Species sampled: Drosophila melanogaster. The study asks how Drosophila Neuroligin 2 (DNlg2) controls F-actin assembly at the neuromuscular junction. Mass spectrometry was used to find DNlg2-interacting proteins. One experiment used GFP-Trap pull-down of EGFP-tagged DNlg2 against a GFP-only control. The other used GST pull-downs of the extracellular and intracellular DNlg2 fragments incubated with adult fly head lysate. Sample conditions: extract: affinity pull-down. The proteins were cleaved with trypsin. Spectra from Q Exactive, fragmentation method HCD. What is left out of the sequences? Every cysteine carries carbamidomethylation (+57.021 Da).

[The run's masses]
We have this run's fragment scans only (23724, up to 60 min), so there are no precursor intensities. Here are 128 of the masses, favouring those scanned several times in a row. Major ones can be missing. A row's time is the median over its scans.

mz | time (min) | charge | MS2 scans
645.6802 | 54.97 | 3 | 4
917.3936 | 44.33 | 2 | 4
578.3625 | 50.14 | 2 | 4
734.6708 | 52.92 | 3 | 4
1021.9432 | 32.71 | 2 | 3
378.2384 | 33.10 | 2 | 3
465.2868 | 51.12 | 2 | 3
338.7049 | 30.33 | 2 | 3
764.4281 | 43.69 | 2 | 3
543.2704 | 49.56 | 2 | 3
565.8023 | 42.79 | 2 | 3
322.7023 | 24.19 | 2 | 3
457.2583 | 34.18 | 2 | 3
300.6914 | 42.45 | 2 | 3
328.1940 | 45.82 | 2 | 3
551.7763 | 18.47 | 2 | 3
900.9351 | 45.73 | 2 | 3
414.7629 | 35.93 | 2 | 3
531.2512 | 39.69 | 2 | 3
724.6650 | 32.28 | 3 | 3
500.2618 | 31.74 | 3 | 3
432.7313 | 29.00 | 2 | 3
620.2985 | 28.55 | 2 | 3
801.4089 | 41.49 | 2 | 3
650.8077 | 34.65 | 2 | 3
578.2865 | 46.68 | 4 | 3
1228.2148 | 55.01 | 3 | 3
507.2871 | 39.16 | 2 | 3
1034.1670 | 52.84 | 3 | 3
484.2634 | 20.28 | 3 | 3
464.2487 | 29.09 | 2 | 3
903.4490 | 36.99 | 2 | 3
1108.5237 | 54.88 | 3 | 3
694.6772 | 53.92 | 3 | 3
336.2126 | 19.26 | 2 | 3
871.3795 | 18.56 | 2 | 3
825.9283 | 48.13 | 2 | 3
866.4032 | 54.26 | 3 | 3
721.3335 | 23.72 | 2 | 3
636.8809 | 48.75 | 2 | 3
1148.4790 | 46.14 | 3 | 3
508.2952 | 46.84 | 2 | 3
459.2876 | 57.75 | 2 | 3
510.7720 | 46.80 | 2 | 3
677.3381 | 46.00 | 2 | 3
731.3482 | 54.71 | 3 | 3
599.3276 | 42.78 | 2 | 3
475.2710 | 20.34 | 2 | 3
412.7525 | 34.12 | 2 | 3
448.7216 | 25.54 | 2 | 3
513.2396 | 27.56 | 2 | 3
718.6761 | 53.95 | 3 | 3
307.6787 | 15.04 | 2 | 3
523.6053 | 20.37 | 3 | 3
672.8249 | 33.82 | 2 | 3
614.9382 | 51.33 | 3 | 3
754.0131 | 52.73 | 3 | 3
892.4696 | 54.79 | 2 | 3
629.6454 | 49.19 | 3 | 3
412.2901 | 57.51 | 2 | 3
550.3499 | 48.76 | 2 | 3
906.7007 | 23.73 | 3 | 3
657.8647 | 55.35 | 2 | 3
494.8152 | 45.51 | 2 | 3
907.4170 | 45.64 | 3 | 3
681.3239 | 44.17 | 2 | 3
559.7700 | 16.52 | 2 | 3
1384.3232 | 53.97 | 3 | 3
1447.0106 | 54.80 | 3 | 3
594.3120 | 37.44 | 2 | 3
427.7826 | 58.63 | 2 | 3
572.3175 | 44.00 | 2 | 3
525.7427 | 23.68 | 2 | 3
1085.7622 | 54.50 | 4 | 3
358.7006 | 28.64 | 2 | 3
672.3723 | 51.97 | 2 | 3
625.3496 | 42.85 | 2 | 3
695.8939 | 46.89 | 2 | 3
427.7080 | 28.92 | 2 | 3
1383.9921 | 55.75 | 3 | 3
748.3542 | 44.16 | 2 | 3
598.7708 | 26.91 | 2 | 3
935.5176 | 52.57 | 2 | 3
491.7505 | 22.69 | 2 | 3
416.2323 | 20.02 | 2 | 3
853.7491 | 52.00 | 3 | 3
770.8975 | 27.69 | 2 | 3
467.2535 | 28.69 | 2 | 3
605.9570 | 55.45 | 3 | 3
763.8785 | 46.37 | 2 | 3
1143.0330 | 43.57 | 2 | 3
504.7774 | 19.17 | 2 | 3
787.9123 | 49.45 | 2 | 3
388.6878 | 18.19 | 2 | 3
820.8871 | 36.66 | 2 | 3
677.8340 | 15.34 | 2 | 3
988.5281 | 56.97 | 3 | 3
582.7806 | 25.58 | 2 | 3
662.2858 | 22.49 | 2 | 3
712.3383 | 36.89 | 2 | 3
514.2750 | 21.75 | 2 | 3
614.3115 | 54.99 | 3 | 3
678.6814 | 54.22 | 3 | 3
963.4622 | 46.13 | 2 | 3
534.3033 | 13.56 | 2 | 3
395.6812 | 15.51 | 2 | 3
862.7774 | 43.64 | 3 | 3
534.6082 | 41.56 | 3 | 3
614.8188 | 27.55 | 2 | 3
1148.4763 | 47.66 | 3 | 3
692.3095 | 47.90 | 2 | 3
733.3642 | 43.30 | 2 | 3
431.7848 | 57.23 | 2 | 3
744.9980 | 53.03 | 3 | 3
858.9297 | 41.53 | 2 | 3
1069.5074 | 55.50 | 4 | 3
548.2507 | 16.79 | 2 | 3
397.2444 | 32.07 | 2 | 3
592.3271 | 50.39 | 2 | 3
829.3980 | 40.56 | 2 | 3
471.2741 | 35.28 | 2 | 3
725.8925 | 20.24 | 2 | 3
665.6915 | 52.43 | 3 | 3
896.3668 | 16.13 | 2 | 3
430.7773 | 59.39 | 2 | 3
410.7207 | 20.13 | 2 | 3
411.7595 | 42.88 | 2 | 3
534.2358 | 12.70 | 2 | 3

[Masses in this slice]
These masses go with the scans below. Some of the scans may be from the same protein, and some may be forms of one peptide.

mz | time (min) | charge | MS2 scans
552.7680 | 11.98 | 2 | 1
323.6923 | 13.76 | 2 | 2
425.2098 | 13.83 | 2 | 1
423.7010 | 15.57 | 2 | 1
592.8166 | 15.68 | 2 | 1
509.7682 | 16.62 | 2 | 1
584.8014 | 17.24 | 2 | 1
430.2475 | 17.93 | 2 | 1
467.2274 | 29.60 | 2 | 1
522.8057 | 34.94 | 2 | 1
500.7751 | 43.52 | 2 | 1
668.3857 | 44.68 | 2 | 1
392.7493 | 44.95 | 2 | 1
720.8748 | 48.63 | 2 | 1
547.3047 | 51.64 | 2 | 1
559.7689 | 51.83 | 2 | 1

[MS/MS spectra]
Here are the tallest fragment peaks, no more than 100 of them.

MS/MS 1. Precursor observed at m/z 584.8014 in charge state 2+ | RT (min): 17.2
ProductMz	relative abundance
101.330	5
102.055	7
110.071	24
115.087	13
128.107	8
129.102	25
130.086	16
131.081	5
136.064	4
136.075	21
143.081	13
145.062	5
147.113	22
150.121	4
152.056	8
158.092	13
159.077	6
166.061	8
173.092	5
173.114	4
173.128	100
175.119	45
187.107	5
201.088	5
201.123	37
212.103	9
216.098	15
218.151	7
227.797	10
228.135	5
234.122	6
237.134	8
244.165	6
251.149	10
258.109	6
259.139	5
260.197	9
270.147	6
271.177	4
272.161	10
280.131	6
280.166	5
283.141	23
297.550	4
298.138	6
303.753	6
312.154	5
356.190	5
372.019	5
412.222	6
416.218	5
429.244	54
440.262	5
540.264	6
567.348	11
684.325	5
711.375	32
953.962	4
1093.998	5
Candidate: SIAADPGQPNAK [high, 99%]
Annotation: 115.087 [internal AA-CO]; 129.102 [y1-H2O]; 130.086 [y1-NH3]; 143.081 [internal AA]; 147.113 [y1]; 173.128 [a2]; 201.123 [b2]; 212.103 [internal PN]; 218.151 [y2]; 244.165 [a3]; 258.109 [internal AAD]; 272.161 [b3]; 283.141 [internal PGQ]; 356.190 [y7²⁺]; 412.222 [y4-NH3]; 429.244 [y4]; 711.375 [y7]

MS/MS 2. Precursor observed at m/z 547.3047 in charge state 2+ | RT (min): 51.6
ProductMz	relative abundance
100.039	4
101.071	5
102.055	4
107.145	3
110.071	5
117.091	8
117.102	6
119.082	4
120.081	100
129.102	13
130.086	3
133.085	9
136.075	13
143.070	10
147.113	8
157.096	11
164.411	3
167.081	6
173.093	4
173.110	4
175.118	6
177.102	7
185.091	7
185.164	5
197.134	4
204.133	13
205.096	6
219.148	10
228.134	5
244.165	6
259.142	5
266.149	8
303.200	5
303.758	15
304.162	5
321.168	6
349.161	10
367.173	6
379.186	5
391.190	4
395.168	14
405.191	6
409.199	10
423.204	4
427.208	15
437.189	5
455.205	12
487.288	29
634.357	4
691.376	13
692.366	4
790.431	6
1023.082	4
Candidate: VGFVGFPSVGK [high, 99%]
Annotation: 120.081 [Imm-F]; 129.102 [a2]; 130.086 [y1-NH3]; 147.113 [y1]; 157.096 [b2]; 167.081 [internal PS-H2O]; 177.102 [internal GF-CO]; 185.091 [internal PS]; 204.133 [y2]; 205.096 [internal GF]; 303.200 [y3]; 304.162 [b3]; 487.288 [y5]; 634.357 [y6]; 691.376 [y7]; 790.431 [y8]

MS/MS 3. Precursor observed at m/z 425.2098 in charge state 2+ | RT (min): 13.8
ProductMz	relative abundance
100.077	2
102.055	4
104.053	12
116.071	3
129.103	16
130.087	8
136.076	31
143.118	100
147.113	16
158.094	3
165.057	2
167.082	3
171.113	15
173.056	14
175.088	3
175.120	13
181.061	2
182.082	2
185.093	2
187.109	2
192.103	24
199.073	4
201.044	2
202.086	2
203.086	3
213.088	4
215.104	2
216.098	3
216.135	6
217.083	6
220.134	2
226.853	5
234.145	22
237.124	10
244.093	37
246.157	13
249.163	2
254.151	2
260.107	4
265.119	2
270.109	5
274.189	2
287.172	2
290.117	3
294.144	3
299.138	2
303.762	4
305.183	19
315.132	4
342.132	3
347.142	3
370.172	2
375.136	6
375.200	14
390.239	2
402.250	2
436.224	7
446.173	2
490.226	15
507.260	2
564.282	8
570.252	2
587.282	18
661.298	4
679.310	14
Candidate: AVDGAMASK [high, 99%]
Annotation: 104.053 [Imm-M]; 129.103 [y1-H2O]; 130.087 [y1-NH3]; 143.118 [a2]; 147.113 [y1]; 171.113 [b2]; 173.056 [internal DG]; 175.088 [internal AM-CO]; 187.109 [internal VD-CO]; 203.086 [internal AM]; 215.104 [internal VD]; 216.135 [y2-H2O]; 234.145 [y2]; 244.093 [internal DGA]; 260.107 [internal GAM]; 287.172 [y3-H2O]; 290.117 [internal MAS]; 305.183 [y3]; 375.136 [internal DGAM]; 436.224 [y4]; 507.260 [y5]; 564.282 [y6]; 661.298 [y7-H2O]; 679.310 [y7]

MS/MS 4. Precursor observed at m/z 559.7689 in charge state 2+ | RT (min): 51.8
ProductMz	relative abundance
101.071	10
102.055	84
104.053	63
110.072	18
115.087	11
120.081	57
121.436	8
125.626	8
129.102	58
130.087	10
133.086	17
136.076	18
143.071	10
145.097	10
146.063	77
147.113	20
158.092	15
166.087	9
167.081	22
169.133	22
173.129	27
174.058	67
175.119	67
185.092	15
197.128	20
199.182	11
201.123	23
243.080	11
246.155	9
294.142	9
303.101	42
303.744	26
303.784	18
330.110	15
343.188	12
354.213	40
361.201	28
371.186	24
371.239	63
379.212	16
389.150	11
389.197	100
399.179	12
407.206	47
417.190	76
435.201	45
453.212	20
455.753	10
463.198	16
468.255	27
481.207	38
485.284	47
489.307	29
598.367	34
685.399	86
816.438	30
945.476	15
Candidate: [Acetyl]-MEMSLNPVR [high, 99%]
Annotation: 102.055 [Imm-E]; 104.053 [Imm-M]; 146.063 [a1]; 158.092 [y1-NH3]; 174.058 [b1]; 175.119 [y1]; 303.101 [b2]; 354.213 [y3-NH3]; 371.239 [y3]; 468.255 [y4-NH3]; 485.284 [y4]; 598.367 [y5]; 685.399 [y6]; 816.438 [y7]; 945.476 [y8]

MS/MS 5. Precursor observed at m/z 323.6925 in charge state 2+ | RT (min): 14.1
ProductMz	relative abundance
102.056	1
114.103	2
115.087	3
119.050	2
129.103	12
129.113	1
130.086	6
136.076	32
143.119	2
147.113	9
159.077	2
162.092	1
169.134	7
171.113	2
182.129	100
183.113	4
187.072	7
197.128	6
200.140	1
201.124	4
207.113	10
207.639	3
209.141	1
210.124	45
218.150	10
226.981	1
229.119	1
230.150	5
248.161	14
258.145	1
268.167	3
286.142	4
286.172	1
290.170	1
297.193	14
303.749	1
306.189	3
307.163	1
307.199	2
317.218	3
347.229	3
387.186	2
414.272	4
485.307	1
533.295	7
Candidate: unknown

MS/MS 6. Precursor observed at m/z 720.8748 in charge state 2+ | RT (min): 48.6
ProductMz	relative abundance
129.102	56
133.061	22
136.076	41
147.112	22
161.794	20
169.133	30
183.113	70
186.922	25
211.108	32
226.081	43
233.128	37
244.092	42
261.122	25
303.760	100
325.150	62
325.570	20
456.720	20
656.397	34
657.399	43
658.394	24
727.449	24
Candidate: [Gln->pyro-Glu]-QVNEPYAPVLAEK [fairly high, 90%]
Annotation: 129.102 [y1-H2O]; 136.076 [Imm-Y]; 147.112 [y1]; 183.113 [a2]; 211.108 [b2]; 325.150 [b3]; 656.397 [y6]

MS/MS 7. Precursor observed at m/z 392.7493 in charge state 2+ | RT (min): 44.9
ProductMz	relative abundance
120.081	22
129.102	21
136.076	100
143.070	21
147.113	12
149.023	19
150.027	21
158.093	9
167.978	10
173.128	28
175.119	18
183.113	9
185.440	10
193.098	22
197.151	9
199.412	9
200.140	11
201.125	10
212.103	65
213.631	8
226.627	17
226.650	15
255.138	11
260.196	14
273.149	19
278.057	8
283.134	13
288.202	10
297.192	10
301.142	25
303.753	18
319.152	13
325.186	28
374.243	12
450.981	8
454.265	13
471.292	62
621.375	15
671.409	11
Candidate: LSLPNIK [high, 99%]
Annotation: 129.102 [y1-H2O]; 147.113 [y1]; 173.128 [a2]; 183.113 [b2-H2O]; 201.125 [b2]; 260.196 [y2]; 325.186 [internal LPN]; 374.243 [y3]; 454.265 [y4-NH3]; 471.292 [y4]; 671.409 [y6]

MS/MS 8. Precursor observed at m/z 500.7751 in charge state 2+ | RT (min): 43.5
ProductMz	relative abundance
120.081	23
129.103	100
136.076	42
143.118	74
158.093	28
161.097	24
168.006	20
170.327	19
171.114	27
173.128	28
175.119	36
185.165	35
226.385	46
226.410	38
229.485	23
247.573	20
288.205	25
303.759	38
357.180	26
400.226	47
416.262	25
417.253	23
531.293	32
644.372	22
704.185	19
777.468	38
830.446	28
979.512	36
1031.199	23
Candidate: GLADLNEIR [high, 99%]
Annotation: 143.118 [a2]; 158.093 [y1-NH3]; 171.114 [b2]; 175.119 [y1]; 288.205 [y2]; 357.180 [b4]; 400.226 [y3-NH3]; 417.253 [y3]; 531.293 [y4]; 644.372 [y5]; 830.446 [y7]

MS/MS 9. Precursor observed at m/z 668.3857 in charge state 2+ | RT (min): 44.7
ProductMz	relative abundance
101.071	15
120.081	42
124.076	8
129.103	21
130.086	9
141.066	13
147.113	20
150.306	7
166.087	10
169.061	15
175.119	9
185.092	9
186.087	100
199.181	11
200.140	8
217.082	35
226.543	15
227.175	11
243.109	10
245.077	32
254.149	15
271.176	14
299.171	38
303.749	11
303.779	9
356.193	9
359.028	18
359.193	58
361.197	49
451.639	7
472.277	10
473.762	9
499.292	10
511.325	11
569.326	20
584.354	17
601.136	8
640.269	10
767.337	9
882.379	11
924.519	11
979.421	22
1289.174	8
Candidate: ANIILGGQPLPDK [high, 99%]
Annotation: 101.071 [Imm-Q]; 129.103 [y1-H2O]; 130.086 [y1-NH3]; 147.113 [y1]; 169.061 [b2-NH3]; 186.087 [b2]; 243.109 [internal GGQ]; 271.176 [a3]; 299.171 [b3]; 356.193 [internal LGGQ]; 359.193 [y3]; 472.277 [y4]; 569.326 [y5]; 924.519 [y9]

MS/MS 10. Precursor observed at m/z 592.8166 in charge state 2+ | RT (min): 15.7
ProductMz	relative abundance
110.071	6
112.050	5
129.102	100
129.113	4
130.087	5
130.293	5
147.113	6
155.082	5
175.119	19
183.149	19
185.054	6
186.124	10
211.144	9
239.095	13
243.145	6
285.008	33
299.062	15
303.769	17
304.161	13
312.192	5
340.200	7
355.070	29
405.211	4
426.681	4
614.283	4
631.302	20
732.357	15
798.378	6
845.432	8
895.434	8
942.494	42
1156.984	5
Candidate: GGKPITPTEER [high, 99%]
Annotation: 129.113 [Imm-R]; 175.119 [y1]; 243.145 [b3]; 304.161 [y2]; 312.192 [internal PIT]; 340.200 [b4]; 614.283 [y5-NH3]; 631.302 [y5]; 732.357 [y6]; 845.432 [y7]; 942.494 [y8]

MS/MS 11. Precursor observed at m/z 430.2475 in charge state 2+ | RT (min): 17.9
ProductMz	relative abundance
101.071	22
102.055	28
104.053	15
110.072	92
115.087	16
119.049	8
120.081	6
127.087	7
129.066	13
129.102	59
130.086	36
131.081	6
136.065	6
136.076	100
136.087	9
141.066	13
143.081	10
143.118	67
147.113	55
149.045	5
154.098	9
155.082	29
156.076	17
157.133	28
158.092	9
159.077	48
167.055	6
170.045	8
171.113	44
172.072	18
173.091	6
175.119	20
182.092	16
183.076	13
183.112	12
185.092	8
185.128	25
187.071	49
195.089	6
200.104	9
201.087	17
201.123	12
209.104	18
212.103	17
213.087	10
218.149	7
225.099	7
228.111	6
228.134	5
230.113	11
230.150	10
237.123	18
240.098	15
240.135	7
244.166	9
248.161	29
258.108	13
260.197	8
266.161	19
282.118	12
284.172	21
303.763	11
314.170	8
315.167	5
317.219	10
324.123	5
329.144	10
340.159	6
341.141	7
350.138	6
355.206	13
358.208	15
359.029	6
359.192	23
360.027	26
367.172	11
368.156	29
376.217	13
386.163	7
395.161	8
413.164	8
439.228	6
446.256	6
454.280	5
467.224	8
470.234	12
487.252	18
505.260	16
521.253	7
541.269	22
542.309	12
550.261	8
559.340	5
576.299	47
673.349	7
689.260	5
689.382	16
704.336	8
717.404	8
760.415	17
Candidate: VALAEQTK [high, 99%]
Annotation: 101.071 [Imm-Q]; 102.055 [Imm-E]; 129.102 [y1-H2O]; 130.086 [y1-NH3]; 143.118 [a2]; 147.113 [y1]; 171.113 [b2]; 230.150 [y2-H2O]; 248.161 [y2]; 314.170 [internal LAE]; 329.144 [internal AEQ]; 358.208 [y3-H2O]; 359.192 [y3-NH3]; 376.217 [y3]; 487.252 [y4-H2O]; 505.260 [y4]; 576.299 [y5]; 689.382 [y6]; 760.415 [y7]

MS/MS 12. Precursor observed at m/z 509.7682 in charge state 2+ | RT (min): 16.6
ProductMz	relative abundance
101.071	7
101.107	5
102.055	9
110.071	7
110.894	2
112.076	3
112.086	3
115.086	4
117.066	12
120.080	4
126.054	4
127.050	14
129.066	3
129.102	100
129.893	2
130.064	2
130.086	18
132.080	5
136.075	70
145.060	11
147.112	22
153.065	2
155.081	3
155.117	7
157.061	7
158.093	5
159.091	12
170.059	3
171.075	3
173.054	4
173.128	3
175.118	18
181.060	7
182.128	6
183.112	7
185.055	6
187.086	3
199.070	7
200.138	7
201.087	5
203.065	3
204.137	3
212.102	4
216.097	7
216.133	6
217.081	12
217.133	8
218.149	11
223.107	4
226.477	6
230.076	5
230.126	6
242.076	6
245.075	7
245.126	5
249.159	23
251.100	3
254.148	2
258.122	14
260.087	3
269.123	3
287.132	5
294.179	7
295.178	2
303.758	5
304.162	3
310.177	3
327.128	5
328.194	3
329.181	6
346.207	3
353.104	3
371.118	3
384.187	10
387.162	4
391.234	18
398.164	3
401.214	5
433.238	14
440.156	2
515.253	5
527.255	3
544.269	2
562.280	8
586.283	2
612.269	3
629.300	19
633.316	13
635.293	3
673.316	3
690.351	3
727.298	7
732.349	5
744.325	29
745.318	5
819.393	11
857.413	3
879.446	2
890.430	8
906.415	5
Candidate: KAWAESQAK [high, 99%]
Annotation: 101.071 [Imm-Q]; 101.107 [a1]; 102.055 [Imm-E]; 129.102 [y1-H2O]; 130.086 [y1-NH3]; 147.112 [y1]; 159.091 [Imm-W]; 182.128 [b2-H2O]; 183.112 [b2-NH3]; 200.138 [b2]; 218.149 [y2]; 328.194 [y3-H2O]; 329.181 [y3-NH3]; 346.207 [y3]; 433.238 [y4]; 544.269 [y5-H2O]; 562.280 [y5]; 633.316 [y6]; 819.393 [y7]; 890.430 [y8]

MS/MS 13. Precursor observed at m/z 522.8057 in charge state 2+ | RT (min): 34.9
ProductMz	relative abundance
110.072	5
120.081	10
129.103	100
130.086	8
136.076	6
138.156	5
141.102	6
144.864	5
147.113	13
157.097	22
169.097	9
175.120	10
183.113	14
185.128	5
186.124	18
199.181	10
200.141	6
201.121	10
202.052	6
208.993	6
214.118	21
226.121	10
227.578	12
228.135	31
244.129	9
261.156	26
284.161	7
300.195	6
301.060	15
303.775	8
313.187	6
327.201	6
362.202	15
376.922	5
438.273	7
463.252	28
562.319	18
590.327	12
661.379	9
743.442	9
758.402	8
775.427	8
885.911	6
Candidate: GVINVVTTNK [high, 99%]
Annotation: 129.103 [a2]; 130.086 [y1-NH3]; 147.113 [y1]; 157.097 [b2]; 183.113 [internal VT-H2O]; 186.124 [internal NV-CO]; 200.141 [internal IN-CO]; 201.121 [internal VT]; 214.118 [internal NV]; 228.135 [internal IN]; 244.129 [y2-NH3]; 261.156 [y2]; 313.187 [internal NVV]; 327.201 [internal VIN]; 362.202 [y3]; 463.252 [y4]; 562.319 [y5]; 661.379 [y6]; 758.402 [y7-NH3]; 775.427 [y7]

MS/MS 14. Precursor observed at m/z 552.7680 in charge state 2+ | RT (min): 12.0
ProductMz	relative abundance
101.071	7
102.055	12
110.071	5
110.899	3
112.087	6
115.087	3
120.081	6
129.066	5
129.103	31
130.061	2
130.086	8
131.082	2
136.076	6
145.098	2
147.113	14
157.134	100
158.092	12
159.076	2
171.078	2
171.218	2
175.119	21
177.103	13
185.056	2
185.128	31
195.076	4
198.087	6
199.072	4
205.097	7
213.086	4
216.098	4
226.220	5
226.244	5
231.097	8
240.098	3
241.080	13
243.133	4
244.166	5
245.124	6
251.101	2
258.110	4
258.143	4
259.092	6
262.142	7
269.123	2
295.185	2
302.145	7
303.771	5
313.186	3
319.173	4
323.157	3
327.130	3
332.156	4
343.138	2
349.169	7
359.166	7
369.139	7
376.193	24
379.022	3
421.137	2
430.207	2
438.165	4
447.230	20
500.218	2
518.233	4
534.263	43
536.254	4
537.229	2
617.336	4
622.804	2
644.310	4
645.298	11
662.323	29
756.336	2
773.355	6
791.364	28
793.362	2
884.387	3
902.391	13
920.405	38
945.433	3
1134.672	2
Candidate: AIEEQSAGGSR [high, 99%]
Annotation: 101.071 [Imm-Q]; 102.055 [Imm-E]; 112.087 [Imm-R-NH3]; 129.066 [internal AG]; 131.082 [internal SA-CO]; 157.134 [a2]; 158.092 [y1-NH3]; 159.076 [internal SA]; 175.119 [y1]; 185.128 [b2]; 198.087 [internal QS-H2O]; 216.098 [internal QS]; 231.097 [internal EE-CO]; 240.098 [internal EQ-H2O]; 241.080 [internal EE-H2O]; 243.133 [internal IE]; 245.124 [y2-NH3]; 258.110 [internal EQ]; 259.092 [internal EE]; 302.145 [y3-NH3]; 319.173 [y3]; 359.166 [y4-NH3]; 376.193 [y4]; 430.207 [y5-NH3]; 447.230 [y5]; 534.263 [y6]; 644.310 [y7-H2O]; 645.298 [y7-NH3]; 662.323 [y7]; 773.355 [y8-H2O]; 791.364 [y8]; 902.391 [y9-H2O]; 920.405 [y9]

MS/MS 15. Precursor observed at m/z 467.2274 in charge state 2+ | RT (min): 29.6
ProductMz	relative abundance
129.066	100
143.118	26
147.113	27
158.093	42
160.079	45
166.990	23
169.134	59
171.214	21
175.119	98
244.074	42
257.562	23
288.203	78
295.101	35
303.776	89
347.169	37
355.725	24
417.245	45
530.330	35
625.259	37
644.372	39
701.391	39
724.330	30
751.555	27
Candidate: ECNIELR [high, 99%]
Annotation: 158.093 [y1-NH3]; 175.119 [y1]; 288.203 [y2]; 417.245 [y3]; 530.330 [y4]; 644.372 [y5]

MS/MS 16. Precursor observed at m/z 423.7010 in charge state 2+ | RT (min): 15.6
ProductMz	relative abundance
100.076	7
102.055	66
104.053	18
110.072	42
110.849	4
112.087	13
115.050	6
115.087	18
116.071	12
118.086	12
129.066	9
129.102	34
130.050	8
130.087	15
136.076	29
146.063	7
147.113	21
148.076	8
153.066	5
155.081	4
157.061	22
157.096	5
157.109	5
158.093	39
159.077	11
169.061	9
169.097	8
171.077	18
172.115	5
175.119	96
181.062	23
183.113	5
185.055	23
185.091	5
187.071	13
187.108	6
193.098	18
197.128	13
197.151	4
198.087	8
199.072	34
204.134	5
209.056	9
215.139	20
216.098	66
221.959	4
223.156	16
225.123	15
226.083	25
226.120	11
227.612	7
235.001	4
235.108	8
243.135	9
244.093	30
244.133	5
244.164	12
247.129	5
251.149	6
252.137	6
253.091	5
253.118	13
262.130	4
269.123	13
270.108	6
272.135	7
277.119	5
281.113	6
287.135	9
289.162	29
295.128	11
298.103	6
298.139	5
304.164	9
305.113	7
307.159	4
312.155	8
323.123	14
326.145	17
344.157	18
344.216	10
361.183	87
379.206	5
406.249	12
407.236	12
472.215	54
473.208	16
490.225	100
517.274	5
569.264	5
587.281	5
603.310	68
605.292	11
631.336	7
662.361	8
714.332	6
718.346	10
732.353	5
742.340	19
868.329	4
Candidate: NELEGER [high, 99%]
Annotation: 102.055 [Imm-E]; 112.087 [Imm-R-NH3]; 157.109 [y1-H2O]; 158.093 [y1-NH3]; 175.119 [y1]; 216.098 [a2]; 226.083 [b2-H2O]; 244.093 [b2]; 287.135 [y2-NH3]; 304.164 [y2]; 344.157 [y3-NH3]; 361.183 [y3]; 472.215 [y4-H2O]; 490.225 [y4]; 603.310 [y5]; 732.353 [y6]

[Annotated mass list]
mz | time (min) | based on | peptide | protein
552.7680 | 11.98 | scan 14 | AIEEQSAGGSR | rhea
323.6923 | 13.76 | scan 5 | unknown | -
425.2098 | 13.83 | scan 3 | AVDGAMASK | Ssadh
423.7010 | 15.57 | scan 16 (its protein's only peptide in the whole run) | NELEGER | Acsf2 (rests on one peptide)
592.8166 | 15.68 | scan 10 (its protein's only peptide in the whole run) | GGKPITPTEER | Pripl4 (rests on one peptide)
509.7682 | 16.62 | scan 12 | KAWAESQAK | roh
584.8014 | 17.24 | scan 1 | SIAADPGQPNAK | rhea
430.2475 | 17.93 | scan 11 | VALAEQTK | Dys
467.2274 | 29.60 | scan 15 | ECNIELR | Vap33
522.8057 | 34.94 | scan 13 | GVINVVTTNK | Ssadh
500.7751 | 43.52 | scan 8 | GLADLNEIR | Dys
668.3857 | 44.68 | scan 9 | ANIILGGQPLPDK | Ssadh
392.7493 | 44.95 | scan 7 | LSLPNIK | eIF3d1
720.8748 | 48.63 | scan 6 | [Gln->pyro-Glu]-QVNEPYAPVLAEK | Vap33
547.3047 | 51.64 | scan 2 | VGFVGFPSVGK | 128up
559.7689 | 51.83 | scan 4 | [Acetyl]-MEMSLNPVR | CCT2

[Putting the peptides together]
- Scans 1 and 14: 2 peptides of Rhea, isoform B (rhea, Q9VSL8). These scans cover residues 1331-1342 and 1555-1565 of its 2836 residues.
- Scans 3, 9 and 13: 3 peptides of Succinate-semialdehyde dehydrogenase (Ssadh, Q9VBP6). These scans cover residues 225-234, 295-303 and 374-386 of its 509 residues.
- Scans 6 and 15: 2 peptides of LD30122p (Vap33, Q9W4N8). These scans cover residues 205-211 and 232-244 of its 269 residues.
- Scans 8 and 11: 2 peptides of Dystrophin, isoforms A/C/F/G/H (Dys, Q9VDW6). These scans cover residues 2731-2738 and 2888-2896 of its 3598 residues.